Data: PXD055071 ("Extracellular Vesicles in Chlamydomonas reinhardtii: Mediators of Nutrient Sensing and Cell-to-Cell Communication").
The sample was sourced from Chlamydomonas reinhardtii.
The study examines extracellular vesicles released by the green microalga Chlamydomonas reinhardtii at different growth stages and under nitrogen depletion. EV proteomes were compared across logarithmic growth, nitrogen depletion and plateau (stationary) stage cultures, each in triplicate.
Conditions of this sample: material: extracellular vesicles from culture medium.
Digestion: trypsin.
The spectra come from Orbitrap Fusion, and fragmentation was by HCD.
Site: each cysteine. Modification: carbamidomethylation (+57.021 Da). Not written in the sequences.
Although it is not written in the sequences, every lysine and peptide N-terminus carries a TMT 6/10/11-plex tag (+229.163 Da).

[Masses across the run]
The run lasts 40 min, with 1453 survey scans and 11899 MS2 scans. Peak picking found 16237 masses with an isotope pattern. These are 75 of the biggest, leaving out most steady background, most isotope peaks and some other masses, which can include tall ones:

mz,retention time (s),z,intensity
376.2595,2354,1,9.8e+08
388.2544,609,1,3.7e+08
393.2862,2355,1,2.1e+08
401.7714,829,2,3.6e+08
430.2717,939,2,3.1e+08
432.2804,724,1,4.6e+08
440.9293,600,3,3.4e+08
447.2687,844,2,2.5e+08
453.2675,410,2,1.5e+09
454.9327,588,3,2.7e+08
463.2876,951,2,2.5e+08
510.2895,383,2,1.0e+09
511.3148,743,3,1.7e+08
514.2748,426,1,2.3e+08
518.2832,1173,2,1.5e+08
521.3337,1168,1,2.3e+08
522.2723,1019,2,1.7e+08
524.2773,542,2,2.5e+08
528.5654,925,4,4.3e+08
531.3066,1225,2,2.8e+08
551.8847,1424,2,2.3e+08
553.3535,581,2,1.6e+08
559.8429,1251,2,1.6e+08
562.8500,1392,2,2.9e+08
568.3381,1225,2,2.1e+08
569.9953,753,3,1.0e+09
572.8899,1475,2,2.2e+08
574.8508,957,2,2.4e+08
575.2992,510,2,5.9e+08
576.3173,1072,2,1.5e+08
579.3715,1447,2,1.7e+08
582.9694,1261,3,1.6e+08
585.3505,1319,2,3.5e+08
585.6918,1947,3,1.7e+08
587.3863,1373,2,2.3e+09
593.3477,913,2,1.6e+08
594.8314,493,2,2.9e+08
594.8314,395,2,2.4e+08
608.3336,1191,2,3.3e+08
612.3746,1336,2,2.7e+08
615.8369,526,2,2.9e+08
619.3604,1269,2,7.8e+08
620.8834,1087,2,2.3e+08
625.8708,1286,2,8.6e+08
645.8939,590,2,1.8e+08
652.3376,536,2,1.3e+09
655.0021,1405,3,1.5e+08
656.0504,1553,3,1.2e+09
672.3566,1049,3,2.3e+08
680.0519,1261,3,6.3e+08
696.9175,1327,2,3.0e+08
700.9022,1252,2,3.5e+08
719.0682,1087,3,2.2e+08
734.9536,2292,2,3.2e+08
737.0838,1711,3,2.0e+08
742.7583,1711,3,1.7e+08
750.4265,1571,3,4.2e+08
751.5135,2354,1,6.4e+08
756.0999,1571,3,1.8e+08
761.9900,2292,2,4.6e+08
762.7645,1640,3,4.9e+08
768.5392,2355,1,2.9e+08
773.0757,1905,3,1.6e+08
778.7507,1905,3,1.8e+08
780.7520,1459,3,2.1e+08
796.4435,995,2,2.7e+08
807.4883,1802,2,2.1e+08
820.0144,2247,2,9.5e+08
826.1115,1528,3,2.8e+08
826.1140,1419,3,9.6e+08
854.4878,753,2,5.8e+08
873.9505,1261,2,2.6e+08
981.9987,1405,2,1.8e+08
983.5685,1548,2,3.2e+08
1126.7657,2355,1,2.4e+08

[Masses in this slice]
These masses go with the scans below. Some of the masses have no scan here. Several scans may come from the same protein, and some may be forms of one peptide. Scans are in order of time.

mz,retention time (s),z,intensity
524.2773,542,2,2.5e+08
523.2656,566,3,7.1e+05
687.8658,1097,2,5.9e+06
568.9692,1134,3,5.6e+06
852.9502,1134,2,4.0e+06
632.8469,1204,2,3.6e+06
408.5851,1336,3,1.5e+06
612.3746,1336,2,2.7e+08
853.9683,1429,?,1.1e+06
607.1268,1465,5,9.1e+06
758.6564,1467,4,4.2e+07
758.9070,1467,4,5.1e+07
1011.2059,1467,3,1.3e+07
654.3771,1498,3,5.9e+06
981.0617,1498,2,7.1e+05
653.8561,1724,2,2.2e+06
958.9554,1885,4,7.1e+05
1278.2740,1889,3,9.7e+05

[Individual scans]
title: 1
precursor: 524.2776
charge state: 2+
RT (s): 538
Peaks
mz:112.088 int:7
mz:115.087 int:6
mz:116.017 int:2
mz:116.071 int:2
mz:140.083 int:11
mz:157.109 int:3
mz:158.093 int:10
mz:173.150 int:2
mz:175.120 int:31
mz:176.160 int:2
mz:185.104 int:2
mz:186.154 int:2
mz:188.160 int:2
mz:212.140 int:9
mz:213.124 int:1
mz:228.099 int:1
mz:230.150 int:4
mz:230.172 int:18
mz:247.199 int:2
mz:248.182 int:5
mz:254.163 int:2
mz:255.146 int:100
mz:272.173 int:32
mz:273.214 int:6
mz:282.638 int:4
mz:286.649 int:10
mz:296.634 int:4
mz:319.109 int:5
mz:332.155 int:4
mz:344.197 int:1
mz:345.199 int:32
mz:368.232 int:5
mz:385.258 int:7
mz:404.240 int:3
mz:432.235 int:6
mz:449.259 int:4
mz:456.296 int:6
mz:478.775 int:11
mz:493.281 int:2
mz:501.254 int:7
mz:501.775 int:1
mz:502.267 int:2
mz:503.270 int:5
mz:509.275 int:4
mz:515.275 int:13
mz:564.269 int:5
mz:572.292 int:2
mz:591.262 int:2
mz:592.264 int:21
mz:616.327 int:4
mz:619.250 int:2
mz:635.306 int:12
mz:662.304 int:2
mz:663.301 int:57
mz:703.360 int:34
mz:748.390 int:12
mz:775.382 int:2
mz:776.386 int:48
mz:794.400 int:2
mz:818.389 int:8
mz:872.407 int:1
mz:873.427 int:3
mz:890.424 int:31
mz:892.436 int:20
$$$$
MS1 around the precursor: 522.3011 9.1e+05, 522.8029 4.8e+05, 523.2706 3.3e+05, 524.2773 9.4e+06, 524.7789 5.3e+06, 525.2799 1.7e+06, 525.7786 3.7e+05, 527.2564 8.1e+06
Putative peptide: DSCALPR
Certainty: 99%
Source protein: Kazal-like domain-containing protein (CHLRE_14g632450v5, A0A2K3CYT0)
Identified fragments: 175.12 is y1 | 272.17 is y2 | 385.26 is y3 | 456.30 is y4 | 616.33 is y5 | 703.36 is y6 | 345.20 is b1 | 432.24 is b2 | 592.26 is b3 | 663.30 is b4 | 776.39 is b5 | 157.11 is y1-H2O | 158.09 is y1-NH3 | 254.16 is y2-H2O | 255.15 is y2-NH3 | 368.23 is y3-NH3 | 404.24 is a2 | 564.27 is a3 | 635.31 is a4 | 748.39 is a5 | 515.28 is parent-H2O^2 | 319.11 is internal SCA | 112.09 is Imm-R-NH3 | 230.17 is whole tag

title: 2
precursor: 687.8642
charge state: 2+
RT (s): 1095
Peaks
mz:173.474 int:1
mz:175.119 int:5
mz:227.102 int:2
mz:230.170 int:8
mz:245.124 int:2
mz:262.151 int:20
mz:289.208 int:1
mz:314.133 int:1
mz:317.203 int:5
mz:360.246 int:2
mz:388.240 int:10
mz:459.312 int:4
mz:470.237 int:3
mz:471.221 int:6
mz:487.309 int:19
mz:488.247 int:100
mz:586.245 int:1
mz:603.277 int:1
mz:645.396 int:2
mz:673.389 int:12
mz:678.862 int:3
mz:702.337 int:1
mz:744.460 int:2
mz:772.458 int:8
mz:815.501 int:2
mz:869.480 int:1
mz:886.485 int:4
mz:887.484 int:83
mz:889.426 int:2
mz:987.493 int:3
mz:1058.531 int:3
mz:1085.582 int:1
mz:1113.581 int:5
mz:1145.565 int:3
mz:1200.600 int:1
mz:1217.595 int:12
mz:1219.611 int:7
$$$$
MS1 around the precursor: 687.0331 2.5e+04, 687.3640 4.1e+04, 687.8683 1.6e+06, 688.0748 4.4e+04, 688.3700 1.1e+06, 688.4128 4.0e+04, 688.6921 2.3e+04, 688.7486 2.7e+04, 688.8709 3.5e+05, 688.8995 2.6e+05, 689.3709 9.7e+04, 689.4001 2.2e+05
Putative peptide: SAVWVDPESR
Certainty: 99%
Source protein: Kazal-like domain-containing protein (CHLRE_14g632450v5, A0A2K3CYT0)
Identified fragments: 175.12 is y1 | 262.15 is y2 | 488.25 is y4 | 603.28 is y5 | 702.34 is y6 | 987.49 is y8 | 1058.53 is y9 | 317.20 is b1 | 388.24 is b2 | 487.31 is b3 | 673.39 is b4 | 772.46 is b5 | 887.48 is b6 | 1113.58 is b8 | 245.12 is y2-NH3 | 470.24 is y4-H2O | 471.22 is y4-NH3 | 586.25 is y5-NH3 | 869.48 is b6-H2O | 289.21 is a1 | 360.25 is a2 | 459.31 is a3 | 645.40 is a4 | 744.46 is a5 | 1085.58 is a8 | 678.86 is parent-H2O^2 | 227.10 is internal PE | 314.13 is internal PES | 230.17 is whole tag

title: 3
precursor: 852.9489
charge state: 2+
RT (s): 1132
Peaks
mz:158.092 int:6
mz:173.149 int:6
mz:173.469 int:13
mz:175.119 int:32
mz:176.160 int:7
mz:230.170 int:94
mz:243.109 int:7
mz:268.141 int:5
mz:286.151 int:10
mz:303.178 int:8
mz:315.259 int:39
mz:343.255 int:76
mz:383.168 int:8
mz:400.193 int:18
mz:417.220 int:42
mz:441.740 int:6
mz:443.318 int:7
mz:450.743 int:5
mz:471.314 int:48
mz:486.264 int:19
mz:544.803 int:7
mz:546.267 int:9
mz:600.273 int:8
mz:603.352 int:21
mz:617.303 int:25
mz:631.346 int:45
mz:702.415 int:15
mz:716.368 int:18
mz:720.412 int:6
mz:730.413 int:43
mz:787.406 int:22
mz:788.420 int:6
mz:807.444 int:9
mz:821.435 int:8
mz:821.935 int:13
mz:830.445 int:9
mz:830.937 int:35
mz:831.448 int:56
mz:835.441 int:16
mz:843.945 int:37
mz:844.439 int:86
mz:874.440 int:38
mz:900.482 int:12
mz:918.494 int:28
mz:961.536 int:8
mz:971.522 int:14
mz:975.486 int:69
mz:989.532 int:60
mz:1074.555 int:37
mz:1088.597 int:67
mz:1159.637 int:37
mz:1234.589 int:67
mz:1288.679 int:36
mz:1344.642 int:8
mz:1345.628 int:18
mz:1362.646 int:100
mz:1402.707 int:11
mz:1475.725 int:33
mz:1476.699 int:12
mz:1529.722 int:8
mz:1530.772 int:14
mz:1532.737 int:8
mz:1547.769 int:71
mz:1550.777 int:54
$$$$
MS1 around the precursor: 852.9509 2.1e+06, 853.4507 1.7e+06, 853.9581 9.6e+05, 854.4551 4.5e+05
Putative peptide: LQCVTSAVAENQR
Certainty: 99%
Source protein: VWFA domain-containing protein (CHLRE_09g401900v5, A0A2K3DCR6)
Identified fragments: 175.12 is y1 | 303.18 is y2 | 417.22 is y3 | 546.27 is y4 | 617.30 is y5 | 716.37 is y6 | 787.41 is y7 | 874.44 is y8 | 975.49 is y9 | 1074.56 is y10 | 1234.59 is y11 | 1362.65 is y12 | 343.26 is b1 | 471.31 is b2 | 631.35 is b3 | 730.41 is b4 | 918.49 is b6 | 989.53 is b7 | 1088.60 is b8 | 1159.64 is b9 | 1288.68 is b10 | 1530.77 is b12 | 158.09 is y1-NH3 | 286.15 is y2-NH3 | 400.19 is y3-NH3 | 600.27 is y5-NH3 | 1344.64 is y12-H2O | 1345.63 is y12-NH3 | 900.48 is b6-H2O | 971.52 is b7-H2O | 315.26 is a1 | 443.32 is a2 | 603.35 is a3 | 702.42 is a4 | 961.54 is a7 | 843.95 is parent-H2O^2 | 844.44 is parent-NH3^2 | 243.11 is internal NQ | 230.17 is whole tag

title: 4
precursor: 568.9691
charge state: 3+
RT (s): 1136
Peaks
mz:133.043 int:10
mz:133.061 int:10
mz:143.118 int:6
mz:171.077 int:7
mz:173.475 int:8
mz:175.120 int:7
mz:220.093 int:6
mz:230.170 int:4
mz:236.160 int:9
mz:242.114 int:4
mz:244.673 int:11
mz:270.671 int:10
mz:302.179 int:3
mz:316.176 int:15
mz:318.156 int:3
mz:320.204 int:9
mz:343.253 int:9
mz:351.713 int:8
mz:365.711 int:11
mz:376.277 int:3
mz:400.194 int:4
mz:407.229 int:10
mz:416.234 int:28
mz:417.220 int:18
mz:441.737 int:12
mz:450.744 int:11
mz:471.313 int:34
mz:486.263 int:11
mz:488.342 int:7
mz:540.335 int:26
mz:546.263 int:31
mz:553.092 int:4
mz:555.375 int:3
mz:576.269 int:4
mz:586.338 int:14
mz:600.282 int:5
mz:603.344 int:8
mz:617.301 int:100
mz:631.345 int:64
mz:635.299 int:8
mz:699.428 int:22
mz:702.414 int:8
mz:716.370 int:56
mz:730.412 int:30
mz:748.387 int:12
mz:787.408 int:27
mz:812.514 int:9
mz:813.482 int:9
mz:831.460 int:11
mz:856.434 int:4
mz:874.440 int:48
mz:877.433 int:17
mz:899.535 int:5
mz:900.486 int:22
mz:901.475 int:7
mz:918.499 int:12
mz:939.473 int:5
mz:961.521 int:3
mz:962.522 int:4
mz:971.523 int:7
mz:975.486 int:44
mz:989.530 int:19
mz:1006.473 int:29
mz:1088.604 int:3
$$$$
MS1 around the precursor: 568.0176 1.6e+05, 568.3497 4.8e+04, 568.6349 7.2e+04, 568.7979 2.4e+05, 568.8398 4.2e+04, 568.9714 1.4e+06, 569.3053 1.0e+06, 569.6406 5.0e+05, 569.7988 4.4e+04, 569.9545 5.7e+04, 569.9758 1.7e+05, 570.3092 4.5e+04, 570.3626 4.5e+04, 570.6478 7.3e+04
The same neutral mass as scan 3, in a different charge state and at about the same time. Recurring here: that scan's y1, y3, y4, y5, y6, y7, y8 and y9.
Putative peptide: LQCVTSAVAENQR
Certainty: 99%
Source protein: VWFA domain-containing protein (CHLRE_09g401900v5, A0A2K3DCR6)
Identified fragments: 175.12 is y1 | 417.22 is y3 | 546.26 is y4 | 617.30 is y5 | 716.37 is y6 | 787.41 is y7 | 874.44 is y8 | 975.49 is y9 | 343.25 is b1 | 471.31 is b2 | 631.35 is b3 | 730.41 is b4 | 831.46 is b5 | 918.50 is b6 | 989.53 is b7 | 1088.60 is b8 | 400.19 is y3-NH3 | 856.43 is y8-H2O | 900.49 is b6-H2O | 971.52 is b7-H2O | 603.34 is a3 | 702.41 is a4 | 133.04 is Imm-C(cam) | 230.17 is whole tag

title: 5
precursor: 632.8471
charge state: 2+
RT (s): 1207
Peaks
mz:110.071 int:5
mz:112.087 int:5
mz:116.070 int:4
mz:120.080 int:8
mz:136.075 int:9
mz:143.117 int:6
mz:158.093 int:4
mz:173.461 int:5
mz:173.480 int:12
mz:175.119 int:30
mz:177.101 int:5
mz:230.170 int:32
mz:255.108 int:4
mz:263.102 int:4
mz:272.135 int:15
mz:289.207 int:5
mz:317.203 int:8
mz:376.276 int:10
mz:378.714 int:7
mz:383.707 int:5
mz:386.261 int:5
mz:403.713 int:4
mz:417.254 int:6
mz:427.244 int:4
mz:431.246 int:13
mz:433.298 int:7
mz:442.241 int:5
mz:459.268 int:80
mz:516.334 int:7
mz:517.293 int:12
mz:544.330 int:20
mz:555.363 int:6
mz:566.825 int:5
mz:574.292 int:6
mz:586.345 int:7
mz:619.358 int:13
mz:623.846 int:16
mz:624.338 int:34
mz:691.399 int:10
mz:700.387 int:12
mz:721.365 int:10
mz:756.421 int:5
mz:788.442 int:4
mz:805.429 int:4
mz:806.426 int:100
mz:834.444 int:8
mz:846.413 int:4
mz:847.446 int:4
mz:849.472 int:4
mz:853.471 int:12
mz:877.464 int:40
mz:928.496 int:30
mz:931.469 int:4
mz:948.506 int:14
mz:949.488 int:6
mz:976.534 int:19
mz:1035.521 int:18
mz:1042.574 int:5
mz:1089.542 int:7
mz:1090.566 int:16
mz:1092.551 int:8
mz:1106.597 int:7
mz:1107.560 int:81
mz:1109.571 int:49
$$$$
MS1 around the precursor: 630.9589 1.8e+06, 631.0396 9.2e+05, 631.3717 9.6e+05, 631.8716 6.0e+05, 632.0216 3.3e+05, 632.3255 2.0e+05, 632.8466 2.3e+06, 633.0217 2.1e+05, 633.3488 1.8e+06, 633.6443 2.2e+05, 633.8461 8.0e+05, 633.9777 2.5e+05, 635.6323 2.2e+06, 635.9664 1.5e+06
Putative peptide: SNLFDAVNR
Certainty: 99%
Source protein: VWFA domain-containing protein (CHLRE_09g401900v5, A0A2K3DCR6)
Identified fragments: 175.12 is y1 | 459.27 is y4 | 574.29 is y5 | 721.37 is y6 | 834.44 is y7 | 317.20 is b1 | 431.25 is b2 | 544.33 is b3 | 691.40 is b4 | 806.43 is b5 | 877.46 is b6 | 976.53 is b7 | 1090.57 is b8 | 158.09 is y1-NH3 | 272.14 is y2-NH3 | 442.24 is y4-NH3 | 931.47 is y8-NH3 | 289.21 is a1 | 516.33 is a3 | 849.47 is a6 | 623.85 is parent-H2O^2 | 624.34 is parent-NH3^2 | 263.10 is internal FD | 112.09 is Imm-R-NH3 | 120.08 is Imm-F | 230.17 is whole tag
Probably co-isolated: GALDGGLDIPHNEK, charge 3, m/z 632.02; its peaks: 376.28 is y1 | 586.35 is b4 | 619.36 is y3 | 700.39 is b6 | 756.42 is y4 | 853.47 is y5 | 928.50 is b8

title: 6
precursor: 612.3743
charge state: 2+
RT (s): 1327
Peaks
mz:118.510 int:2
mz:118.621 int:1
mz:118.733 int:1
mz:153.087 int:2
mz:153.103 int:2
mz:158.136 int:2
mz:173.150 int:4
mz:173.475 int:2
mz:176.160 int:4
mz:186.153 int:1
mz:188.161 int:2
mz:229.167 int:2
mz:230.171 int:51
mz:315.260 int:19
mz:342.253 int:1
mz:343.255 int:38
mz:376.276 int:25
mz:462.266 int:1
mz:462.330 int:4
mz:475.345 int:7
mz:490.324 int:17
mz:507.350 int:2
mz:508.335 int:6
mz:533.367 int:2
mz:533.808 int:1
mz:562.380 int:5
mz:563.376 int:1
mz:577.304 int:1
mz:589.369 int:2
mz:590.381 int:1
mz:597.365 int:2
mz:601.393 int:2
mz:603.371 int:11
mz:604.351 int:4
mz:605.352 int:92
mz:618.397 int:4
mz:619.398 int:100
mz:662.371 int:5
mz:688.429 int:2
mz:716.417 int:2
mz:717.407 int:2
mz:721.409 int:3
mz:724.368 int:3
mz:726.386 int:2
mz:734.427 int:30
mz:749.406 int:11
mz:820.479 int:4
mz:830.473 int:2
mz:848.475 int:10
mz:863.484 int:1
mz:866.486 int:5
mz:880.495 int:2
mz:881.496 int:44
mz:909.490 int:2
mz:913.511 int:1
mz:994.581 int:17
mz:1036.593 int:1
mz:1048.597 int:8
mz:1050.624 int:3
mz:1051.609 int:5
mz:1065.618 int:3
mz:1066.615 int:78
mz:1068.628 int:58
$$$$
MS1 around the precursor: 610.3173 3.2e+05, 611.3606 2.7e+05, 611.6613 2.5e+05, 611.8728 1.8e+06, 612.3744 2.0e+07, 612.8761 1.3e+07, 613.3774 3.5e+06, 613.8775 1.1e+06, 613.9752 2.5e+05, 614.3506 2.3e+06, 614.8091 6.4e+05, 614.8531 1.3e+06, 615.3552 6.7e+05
Putative peptide: LFDGSVK
Certainty: 99%
Source protein: Kazal-like domain-containing protein (CHLRE_14g632450v5, A0A2K3CYT0)
Identified fragments: 376.28 is y1 | 475.35 is y2 | 562.38 is y3 | 619.40 is y4 | 734.43 is y5 | 881.50 is y6 | 343.26 is b1 | 490.32 is b2 | 605.35 is b3 | 662.37 is b4 | 749.41 is b5 | 848.48 is b6 | 601.39 is y4-H2O | 716.42 is y5-H2O | 717.41 is y5-NH3 | 863.48 is y6-H2O | 315.26 is a1 | 462.33 is a2 | 721.41 is a5 | 820.48 is a6 | 603.37 is parent-H2O^2 | 230.17 is whole tag

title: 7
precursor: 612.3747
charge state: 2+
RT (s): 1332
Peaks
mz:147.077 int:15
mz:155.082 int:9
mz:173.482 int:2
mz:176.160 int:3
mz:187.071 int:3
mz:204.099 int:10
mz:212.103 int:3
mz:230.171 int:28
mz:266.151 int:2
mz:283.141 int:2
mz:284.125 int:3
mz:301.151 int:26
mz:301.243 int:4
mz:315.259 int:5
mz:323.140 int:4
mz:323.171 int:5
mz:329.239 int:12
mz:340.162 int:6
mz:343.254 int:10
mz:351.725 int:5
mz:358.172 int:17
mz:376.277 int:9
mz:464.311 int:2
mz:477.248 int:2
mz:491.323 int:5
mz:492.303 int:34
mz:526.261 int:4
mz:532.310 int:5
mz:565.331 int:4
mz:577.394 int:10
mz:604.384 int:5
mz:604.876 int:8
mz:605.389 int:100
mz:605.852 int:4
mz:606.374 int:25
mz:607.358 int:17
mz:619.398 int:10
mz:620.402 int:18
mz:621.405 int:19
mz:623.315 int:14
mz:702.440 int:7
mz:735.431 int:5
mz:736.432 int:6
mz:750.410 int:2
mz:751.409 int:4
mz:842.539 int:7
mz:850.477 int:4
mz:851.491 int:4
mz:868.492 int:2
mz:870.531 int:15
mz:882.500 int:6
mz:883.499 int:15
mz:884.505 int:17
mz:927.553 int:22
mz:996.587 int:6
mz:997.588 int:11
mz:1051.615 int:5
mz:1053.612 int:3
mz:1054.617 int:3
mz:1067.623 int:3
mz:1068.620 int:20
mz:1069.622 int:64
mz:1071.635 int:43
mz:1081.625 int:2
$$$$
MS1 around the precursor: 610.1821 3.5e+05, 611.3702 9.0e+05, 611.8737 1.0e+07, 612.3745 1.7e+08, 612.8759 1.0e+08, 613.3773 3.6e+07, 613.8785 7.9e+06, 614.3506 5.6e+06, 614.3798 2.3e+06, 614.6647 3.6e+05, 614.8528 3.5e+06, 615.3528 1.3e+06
Same precursor as scan 6 and at about the same time. The peaks in common include scan 6's b1, y1 and y4.
Putative peptide: LFDGSVK
Certainty: 90%
Source protein: Kazal-like domain-containing protein (CHLRE_14g632450v5, A0A2K3CYT0)
Identified fragments: 376.28 is y1 | 619.40 is y4 | 343.25 is b1 | 315.26 is a1 | 230.17 is whole tag

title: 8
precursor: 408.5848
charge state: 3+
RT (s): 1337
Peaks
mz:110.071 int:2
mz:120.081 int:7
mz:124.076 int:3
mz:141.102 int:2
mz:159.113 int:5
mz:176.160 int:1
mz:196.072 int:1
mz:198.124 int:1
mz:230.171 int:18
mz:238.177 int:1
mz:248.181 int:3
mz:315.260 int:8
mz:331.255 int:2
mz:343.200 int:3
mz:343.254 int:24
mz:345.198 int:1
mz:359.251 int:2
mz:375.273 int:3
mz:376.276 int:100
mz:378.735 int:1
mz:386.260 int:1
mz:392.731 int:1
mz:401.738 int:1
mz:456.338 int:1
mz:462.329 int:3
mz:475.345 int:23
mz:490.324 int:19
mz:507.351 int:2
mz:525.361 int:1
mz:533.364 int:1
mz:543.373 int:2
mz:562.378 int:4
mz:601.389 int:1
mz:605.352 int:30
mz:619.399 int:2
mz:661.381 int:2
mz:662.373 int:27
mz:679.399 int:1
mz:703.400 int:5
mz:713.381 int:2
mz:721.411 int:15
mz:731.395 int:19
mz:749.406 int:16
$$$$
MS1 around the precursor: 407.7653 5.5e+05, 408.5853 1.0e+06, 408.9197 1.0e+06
Same neutral mass as scan 6, at another charge and at about the same time. The peaks in common include that scan's b2, b3, b4, b5, y1, y2, y3 and y4.
Putative peptide: LFDGSVK
Certainty: 99%
Source protein: Kazal-like domain-containing protein (CHLRE_14g632450v5, A0A2K3CYT0)
Identified fragments: 376.28 is y1 | 475.35 is y2 | 238.18 is y2^2 | 562.38 is y3 | 619.40 is y4 | 343.25 is b1 | 490.32 is b2 | 605.35 is b3 | 662.37 is b4 | 749.41 is b5 | 359.25 is y1-NH3 | 601.39 is y4-H2O | 731.40 is b5-H2O | 315.26 is a1 | 462.33 is a2 | 721.41 is a5 | 120.08 is Imm-F | 230.17 is whole tag

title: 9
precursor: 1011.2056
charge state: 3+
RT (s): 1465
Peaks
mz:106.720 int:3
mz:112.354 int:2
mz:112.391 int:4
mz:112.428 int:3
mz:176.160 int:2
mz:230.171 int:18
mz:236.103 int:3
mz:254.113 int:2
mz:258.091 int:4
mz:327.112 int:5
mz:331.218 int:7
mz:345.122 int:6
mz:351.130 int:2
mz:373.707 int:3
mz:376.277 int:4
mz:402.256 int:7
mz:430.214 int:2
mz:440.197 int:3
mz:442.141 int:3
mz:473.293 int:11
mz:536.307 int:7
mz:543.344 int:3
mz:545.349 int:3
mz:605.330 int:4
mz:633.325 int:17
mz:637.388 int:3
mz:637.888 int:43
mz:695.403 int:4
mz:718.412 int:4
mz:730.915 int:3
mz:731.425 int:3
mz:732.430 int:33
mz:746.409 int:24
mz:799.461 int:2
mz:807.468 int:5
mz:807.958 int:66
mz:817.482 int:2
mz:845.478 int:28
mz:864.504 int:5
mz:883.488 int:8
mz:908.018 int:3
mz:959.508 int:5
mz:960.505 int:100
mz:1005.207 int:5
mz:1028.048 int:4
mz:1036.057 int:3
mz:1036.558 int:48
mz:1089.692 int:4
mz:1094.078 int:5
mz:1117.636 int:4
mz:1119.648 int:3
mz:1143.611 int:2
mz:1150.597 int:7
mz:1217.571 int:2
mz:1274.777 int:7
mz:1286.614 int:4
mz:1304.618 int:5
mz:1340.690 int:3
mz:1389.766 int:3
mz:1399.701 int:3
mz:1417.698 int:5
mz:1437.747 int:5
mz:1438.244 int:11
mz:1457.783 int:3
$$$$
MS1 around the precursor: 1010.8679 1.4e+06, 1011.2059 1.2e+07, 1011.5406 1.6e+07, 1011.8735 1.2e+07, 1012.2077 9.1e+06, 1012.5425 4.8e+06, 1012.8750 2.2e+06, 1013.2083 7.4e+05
Putative peptide: TAACLVDPCSIPGADGQKPVCK
Certainty: 99%
Source protein: Kazal-like domain-containing protein (CHLRE_14g632450v5, A0A2K3CYT0)
Identified fragments: 376.28 is y1 | 536.31 is y2 | 732.43 is y4 | 1089.69 is y5 | 545.35 is y5^2 | 1274.78 is y7 | 637.89 is y7^2 | 695.40 is y8^2 | 730.92 is y9^2 | 807.96 is y11^2 | 864.50 is y12^2 | 908.02 is y13^2 | 1036.56 is y15^2 | 1094.08 is y16^2 | 1143.61 is y17^2 | 331.22 is b1 | 402.26 is b2 | 473.29 is b3 | 633.33 is b4 | 746.41 is b5 | 845.48 is b6 | 960.51 is b7 | 1304.62 is b10 | 1417.70 is b11 | 1150.60 is b18^2 | 1028.05 is y15-NH3^2 | 1286.61 is b10-H2O | 1399.70 is b11-H2O | 605.33 is a4 | 718.41 is a5 | 817.48 is a6 | 1005.21 is parent-H2O^3 | 258.09 is internal PC | 327.11 is internal PCS-H2O | 345.12 is internal PCS | 543.34 is internal GQK | 230.17 is whole tag

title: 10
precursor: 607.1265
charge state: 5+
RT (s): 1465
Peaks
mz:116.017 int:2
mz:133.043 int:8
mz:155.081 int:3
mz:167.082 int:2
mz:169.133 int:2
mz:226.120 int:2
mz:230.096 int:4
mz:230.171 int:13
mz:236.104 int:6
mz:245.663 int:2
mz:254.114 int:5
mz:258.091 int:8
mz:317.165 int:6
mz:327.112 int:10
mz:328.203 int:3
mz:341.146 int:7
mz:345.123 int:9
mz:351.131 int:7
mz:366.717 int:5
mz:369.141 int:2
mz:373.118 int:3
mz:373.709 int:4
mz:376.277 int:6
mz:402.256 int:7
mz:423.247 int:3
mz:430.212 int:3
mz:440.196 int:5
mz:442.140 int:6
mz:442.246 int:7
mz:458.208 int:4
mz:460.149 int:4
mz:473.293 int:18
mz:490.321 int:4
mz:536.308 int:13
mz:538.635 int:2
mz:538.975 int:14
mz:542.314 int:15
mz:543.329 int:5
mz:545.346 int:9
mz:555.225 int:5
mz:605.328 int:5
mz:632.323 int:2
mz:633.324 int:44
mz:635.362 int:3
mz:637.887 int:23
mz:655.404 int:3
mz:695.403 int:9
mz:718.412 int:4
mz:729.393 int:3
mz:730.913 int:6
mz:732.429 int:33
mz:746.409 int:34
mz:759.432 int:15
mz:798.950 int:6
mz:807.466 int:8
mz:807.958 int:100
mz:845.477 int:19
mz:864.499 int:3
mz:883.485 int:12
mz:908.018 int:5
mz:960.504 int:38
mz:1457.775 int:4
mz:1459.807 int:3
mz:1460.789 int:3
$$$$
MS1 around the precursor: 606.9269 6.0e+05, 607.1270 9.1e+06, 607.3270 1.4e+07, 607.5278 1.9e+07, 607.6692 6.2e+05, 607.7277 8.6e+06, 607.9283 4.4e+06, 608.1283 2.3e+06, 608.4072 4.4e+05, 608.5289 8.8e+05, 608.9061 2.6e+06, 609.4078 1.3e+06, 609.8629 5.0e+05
The same neutral mass as scan 9, at another charge and at about the same time. The peaks in common include that scan's y4, y5^2, y7^2, y8^2, y9^2, y11^2, y12^2 and y13^2.
Putative peptide: TAACLVDPCSIPGADGQKPVCK
Certainty: 99%
Source protein: Kazal-like domain-containing protein (CHLRE_14g632450v5, A0A2K3CYT0)
Identified fragments: 376.28 is y1 | 536.31 is y2 | 732.43 is y4 | 366.72 is y4^2 | 545.35 is y5^2 | 637.89 is y7^2 | 695.40 is y8^2 | 730.91 is y9^2 | 759.43 is y10^2 | 807.96 is y11^2 | 538.98 is y11^3 | 864.50 is y12^2 | 908.02 is y13^2 | 402.26 is b2 | 473.29 is b3 | 633.32 is b4 | 746.41 is b5 | 845.48 is b6 | 960.50 is b7 | 798.95 is y11-H2O^2 | 605.33 is a4 | 718.41 is a5 | 155.08 is internal PG | 226.12 is internal PGA | 230.10 is internal PC-CO | 258.09 is internal PC | 327.11 is internal PCS-H2O | 341.15 is internal PGAD | 345.12 is internal PCS | 373.12 is internal DPC | 458.21 is internal PCSI | 460.15 is internal DPCS | 133.04 is Imm-C(cam) | 230.17 is whole tag

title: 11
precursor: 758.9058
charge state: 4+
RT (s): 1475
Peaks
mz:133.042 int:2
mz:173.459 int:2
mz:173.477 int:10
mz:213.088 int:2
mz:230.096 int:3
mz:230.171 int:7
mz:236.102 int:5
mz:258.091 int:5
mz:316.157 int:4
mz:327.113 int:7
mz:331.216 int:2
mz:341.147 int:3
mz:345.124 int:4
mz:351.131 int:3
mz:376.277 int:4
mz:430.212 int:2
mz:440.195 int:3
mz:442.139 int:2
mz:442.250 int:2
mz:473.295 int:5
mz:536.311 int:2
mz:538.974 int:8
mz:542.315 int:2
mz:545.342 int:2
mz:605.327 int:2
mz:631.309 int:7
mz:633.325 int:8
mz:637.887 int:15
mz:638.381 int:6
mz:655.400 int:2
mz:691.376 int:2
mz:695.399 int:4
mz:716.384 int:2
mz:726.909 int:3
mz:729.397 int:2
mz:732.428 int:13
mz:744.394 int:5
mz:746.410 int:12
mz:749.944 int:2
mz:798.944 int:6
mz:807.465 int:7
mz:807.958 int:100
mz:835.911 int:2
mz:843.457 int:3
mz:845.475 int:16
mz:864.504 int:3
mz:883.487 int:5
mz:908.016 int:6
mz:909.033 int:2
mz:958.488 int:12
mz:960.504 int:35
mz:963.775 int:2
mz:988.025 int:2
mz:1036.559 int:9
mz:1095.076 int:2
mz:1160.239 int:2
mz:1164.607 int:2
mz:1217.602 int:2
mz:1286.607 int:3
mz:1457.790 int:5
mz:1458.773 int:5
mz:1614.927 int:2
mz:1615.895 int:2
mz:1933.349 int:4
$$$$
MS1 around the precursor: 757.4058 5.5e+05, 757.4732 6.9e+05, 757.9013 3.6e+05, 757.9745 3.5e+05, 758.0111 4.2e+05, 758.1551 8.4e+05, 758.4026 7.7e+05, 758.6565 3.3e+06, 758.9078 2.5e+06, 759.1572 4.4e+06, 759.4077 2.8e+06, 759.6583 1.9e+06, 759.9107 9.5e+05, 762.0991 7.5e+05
Putative peptide: TAACLVDPCSIPGADGQKPVCK as its M+1 isotope
Certainty: 99%
Source protein: Kazal-like domain-containing protein (CHLRE_14g632450v5, A0A2K3CYT0)
Identified fragments: 376.28 is y1 | 536.31 is y2 | 732.43 is y4 | 545.34 is y5^2 | 637.89 is y7^2 | 695.40 is y8^2 | 1614.93 is y11 | 807.96 is y11^2 | 538.97 is y11^3 | 864.50 is y12^2 | 908.02 is y13^2 | 988.03 is y14^2 | 1036.56 is y15^2 | 691.38 is y15^3 | 331.22 is b1 | 473.30 is b3 | 633.33 is b4 | 746.41 is b5 | 845.48 is b6 | 960.50 is b7 | 1217.60 is b9 | 798.94 is y11-H2O^2 | 1286.61 is b10-H2O | 605.33 is a4 | 213.09 is internal DP | 230.10 is internal PC-CO | 258.09 is internal PC | 327.11 is internal PCS-H2O | 341.15 is internal PGAD | 345.12 is internal PCS | 133.04 is Imm-C(cam) | 230.17 is whole tag

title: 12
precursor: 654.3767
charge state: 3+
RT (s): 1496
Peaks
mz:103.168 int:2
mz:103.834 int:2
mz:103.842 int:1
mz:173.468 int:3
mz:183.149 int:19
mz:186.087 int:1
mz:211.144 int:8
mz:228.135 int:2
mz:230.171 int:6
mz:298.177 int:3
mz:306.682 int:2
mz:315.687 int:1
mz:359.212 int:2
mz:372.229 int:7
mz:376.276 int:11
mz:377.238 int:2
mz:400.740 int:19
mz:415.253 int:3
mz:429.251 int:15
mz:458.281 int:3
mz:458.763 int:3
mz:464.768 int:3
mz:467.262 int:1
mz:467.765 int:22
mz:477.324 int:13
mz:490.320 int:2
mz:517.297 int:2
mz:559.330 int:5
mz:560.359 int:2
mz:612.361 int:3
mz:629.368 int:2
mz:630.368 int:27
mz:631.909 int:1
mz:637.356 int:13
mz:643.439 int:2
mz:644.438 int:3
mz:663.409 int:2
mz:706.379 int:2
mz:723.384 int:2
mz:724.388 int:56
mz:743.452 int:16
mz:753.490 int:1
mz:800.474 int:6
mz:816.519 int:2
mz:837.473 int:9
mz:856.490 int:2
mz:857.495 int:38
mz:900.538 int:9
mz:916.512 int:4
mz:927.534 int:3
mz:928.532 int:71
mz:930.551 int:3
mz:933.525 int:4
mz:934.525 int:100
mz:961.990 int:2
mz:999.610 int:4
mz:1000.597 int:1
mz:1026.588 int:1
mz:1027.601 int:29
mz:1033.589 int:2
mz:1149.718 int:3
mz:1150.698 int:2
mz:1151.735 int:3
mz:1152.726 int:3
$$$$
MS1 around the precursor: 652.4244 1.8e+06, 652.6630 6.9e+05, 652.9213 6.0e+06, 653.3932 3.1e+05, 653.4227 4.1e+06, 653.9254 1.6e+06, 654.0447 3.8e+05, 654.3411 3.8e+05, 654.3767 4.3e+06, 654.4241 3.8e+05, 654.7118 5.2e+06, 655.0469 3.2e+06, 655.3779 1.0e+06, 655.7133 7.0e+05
Putative peptide: EVTALGGAVPISCTK
Certainty: 99%
Source protein: VWFA domain-containing protein (CHLRE_09g401900v5, A0A2K3DCR6)
Identified fragments: 376.28 is y1 | 477.32 is y2 | 637.36 is y3 | 724.39 is y4 | 837.47 is y5 | 934.53 is y6 | 467.77 is y6^2 | 1033.59 is y7 | 517.30 is y7^2 | 359.21 is b1 | 458.28 is b2 | 559.33 is b3 | 630.37 is b4 | 743.45 is b5 | 800.47 is b6 | 857.50 is b7 | 928.53 is b8 | 1027.60 is b9 | 706.38 is y4-H2O | 916.51 is y6-H2O | 458.76 is y6-H2O^2 | 612.36 is b4-H2O | 900.54 is a8 | 999.61 is a9 | 183.15 is internal PI-CO | 186.09 is internal GGA | 211.14 is internal PI | 228.14 is internal LGG | 298.18 is internal PIS | 230.17 is whole tag

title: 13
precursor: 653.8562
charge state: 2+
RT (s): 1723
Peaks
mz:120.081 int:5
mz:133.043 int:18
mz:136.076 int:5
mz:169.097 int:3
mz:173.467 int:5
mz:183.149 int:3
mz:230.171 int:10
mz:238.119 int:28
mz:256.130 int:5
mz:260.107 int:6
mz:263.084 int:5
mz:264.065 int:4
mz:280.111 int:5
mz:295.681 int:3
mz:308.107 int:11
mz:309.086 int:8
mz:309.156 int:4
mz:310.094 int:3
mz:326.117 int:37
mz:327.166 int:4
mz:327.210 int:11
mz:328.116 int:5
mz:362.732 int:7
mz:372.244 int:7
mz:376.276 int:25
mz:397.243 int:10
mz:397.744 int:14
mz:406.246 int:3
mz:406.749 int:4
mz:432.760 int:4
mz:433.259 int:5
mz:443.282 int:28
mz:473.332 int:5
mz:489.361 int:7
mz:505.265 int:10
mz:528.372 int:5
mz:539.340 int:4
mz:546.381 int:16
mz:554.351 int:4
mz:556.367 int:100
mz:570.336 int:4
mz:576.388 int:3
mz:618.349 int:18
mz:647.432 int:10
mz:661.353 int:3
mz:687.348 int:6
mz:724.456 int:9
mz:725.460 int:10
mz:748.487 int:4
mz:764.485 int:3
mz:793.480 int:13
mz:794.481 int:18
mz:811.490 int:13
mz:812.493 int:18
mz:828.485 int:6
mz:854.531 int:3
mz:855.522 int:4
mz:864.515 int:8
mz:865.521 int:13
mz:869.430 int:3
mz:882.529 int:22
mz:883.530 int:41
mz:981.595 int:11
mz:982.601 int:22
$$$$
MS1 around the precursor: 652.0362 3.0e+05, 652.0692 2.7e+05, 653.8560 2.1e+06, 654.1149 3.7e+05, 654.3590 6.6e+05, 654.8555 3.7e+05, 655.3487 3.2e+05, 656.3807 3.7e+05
Putative peptide: AAALPASAVCF
Certainty: 99%
Source protein: Kazal-like domain-containing protein (CHLRE_14g632450v5, A0A2K3CYT0)
Identified fragments: 326.12 is y2 | 372.24 is b2 | 443.28 is b3 | 556.37 is b4 | 724.46 is b6 | 811.49 is b7 | 882.53 is b8 | 981.60 is b9 | 308.11 is y2-H2O | 793.48 is b7-H2O | 864.52 is b8-H2O | 528.37 is a4 | 854.53 is a8 | 238.12 is internal PAS-H2O | 256.13 is internal PAS | 327.17 is internal PASA | 120.08 is Imm-F | 133.04 is Imm-C(cam) | 230.17 is whole tag

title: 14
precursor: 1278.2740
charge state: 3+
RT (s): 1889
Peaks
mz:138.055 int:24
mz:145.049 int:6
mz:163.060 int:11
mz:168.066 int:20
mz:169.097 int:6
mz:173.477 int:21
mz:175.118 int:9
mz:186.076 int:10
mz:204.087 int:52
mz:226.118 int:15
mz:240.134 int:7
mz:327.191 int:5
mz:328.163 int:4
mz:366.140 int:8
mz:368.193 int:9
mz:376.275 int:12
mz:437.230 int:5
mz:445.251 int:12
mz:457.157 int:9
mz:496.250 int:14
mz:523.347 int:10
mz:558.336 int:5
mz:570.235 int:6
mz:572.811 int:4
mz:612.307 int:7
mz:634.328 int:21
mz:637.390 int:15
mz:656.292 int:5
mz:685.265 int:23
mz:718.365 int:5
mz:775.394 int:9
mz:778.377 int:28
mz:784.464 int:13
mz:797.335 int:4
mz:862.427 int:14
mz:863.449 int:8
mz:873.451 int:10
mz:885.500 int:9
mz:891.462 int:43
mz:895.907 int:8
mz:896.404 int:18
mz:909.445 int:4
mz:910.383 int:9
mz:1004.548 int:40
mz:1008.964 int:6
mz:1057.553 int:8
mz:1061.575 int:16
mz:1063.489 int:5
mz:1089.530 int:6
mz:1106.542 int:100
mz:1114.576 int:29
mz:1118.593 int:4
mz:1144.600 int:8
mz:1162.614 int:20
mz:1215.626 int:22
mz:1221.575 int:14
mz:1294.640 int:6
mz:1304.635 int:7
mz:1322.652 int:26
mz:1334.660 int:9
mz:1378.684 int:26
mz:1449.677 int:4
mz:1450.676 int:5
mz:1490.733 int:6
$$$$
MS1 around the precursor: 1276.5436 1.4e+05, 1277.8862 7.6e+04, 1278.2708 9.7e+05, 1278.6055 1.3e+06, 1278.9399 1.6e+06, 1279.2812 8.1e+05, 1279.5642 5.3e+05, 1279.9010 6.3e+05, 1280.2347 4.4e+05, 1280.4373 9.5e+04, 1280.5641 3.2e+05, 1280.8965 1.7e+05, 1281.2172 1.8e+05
Putative peptide: STTDGSILGTCPAAQQPQPEDDLDPFSGCLGNVR
Certainty: 99%
Source protein: Kazal-like domain-containing protein (CHLRE_14g632450v5, A0A2K3CYT0)
Identified fragments: 175.12 is y1 | 445.25 is y4 | 558.34 is y5 | 718.37 is y6 | 775.39 is y7 | 862.43 is y8 | 1106.54 is y10 | 1221.58 is y11 | 1334.66 is y12 | 1449.68 is y13 | 895.91 is y16^2 | 634.33 is b4 | 778.38 is b6 | 891.46 is b7 | 1004.55 is b8 | 1061.58 is b9 | 1162.61 is b10 | 1322.65 is b11 | 1490.73 is b13 | 496.25 is y9-H2O^2 | 1089.53 is y10-NH3 | 1063.49 is y19-H2O^2 | 873.45 is b7-H2O | 1144.60 is b10-H2O | 1304.64 is b11-H2O | 169.10 is internal PA | 226.12 is internal QP | 240.13 is internal PAA | 328.16 is internal AQQ | 368.19 is internal PAAQ | 457.16 is internal PEDD | 685.27 is internal PEDDLD | 896.40 is y16^2+i | 1450.68 is y13+i

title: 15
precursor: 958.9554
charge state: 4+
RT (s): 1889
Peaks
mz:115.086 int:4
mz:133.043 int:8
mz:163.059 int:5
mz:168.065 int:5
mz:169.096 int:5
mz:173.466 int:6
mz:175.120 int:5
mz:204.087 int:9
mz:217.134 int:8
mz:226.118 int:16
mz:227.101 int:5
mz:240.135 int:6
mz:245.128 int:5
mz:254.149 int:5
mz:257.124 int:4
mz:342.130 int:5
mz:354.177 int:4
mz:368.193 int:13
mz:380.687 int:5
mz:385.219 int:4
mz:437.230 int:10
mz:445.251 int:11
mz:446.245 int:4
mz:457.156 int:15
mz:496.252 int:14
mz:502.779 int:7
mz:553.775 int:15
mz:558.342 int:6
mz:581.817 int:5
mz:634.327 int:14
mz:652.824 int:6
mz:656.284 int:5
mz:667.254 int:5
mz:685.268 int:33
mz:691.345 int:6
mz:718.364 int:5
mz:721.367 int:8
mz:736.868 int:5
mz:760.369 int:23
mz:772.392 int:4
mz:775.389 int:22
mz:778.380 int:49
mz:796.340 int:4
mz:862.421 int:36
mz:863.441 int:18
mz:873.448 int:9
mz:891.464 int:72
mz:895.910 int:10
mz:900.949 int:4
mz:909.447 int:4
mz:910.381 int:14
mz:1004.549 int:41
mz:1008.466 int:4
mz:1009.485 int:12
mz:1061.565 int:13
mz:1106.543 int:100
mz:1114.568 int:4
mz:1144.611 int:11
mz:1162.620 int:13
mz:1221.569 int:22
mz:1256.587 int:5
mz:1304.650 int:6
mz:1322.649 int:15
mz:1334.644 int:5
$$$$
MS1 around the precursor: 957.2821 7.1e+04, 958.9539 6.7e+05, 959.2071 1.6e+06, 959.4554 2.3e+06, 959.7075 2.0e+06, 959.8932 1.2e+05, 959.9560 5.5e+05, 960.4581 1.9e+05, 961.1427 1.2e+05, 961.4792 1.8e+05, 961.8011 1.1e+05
The same neutral mass as scan 14, at another charge and at about the same time. Recurring here: that scan's y5, y6, y7, y8, y10, y11, y12 and y16^2.
Putative peptide: STTDGSILGTCPAAQQPQPEDDLDPFSGCLGNVR
Certainty: 99%
Source protein: Kazal-like domain-containing protein (CHLRE_14g632450v5, A0A2K3CYT0)
Identified fragments: 175.12 is y1 | 445.25 is y4 | 558.34 is y5 | 718.36 is y6 | 775.39 is y7 | 862.42 is y8 | 1009.49 is y9 | 1106.54 is y10 | 553.78 is y10^2 | 1221.57 is y11 | 1334.64 is y12 | 895.91 is y16^2 | 1008.47 is y18^2 | 634.33 is b4 | 691.35 is b5 | 778.38 is b6 | 891.46 is b7 | 1004.55 is b8 | 1061.57 is b9 | 1162.62 is b10 | 1322.65 is b11 | 760.37 is b6-H2O | 873.45 is b7-H2O | 1144.61 is b10-H2O | 1304.65 is b11-H2O | 169.10 is internal PA | 217.13 is internal PF-CO | 226.12 is internal QP | 227.10 is internal PE | 240.14 is internal PAA | 245.13 is internal PF | 257.12 is internal QQ | 342.13 is internal PED | 354.18 is internal QQP | 368.19 is internal PAAQ | 457.16 is internal PEDD | 496.25 is internal PAAQQ | 685.27 is internal PEDDLD | 133.04 is Imm-C(cam)

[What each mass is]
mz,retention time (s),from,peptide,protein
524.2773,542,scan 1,DSCALPR,Kazal-like domain-containing protein (A0A2K3CYT0)
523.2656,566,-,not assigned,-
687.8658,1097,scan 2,SAVWVDPESR,Kazal-like domain-containing protein (A0A2K3CYT0)
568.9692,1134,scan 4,LQCVTSAVAENQR,VWFA domain-containing protein (A0A2K3DCR6)
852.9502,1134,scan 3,LQCVTSAVAENQR,VWFA domain-containing protein (A0A2K3DCR6)
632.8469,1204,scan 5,SNLFDAVNR,VWFA domain-containing protein (A0A2K3DCR6)
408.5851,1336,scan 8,LFDGSVK,Kazal-like domain-containing protein (A0A2K3CYT0)
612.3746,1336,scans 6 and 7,LFDGSVK,Kazal-like domain-containing protein (A0A2K3CYT0)
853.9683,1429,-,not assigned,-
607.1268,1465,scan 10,TAACLVDPCSIPGADGQKPVCK,Kazal-like domain-containing protein (A0A2K3CYT0)
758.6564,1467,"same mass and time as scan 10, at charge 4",TAACLVDPCSIPGADGQKPVCK,Kazal-like domain-containing protein (A0A2K3CYT0)
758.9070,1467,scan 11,TAACLVDPCSIPGADGQKPVCK as its M+1 isotope,Kazal-like domain-containing protein (A0A2K3CYT0)
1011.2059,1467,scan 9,TAACLVDPCSIPGADGQKPVCK,Kazal-like domain-containing protein (A0A2K3CYT0)
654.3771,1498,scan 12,EVTALGGAVPISCTK,VWFA domain-containing protein (A0A2K3DCR6)
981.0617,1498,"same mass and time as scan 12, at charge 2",EVTALGGAVPISCTK,VWFA domain-containing protein (A0A2K3DCR6)
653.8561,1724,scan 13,AAALPASAVCF,Kazal-like domain-containing protein (A0A2K3CYT0)
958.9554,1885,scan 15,STTDGSILGTCPAAQQPQPEDDLDPFSGCLGNVR,Kazal-like domain-containing protein (A0A2K3CYT0)
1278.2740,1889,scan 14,STTDGSILGTCPAAQQPQPEDDLDPFSGCLGNVR,Kazal-like domain-containing protein (A0A2K3CYT0)

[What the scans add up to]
- Scans 1, 2, 6, 7, 8, 9, 10, 11, 13, 14 and 15: 6 peptides of Kazal-like domain-containing protein (CHLRE_14g632450v5, A0A2K3CYT0). These scans cover residues 216-237, 315-321, 325-335, 461-494, 533-542 and 747-753 of its 1054 residues.
- Scans 3, 4, 5 and 12: 3 peptides of VWFA domain-containing protein (CHLRE_09g401900v5, A0A2K3DCR6). These scans cover residues 618-630, 882-896 and 1079-1087 of its 1276 residues.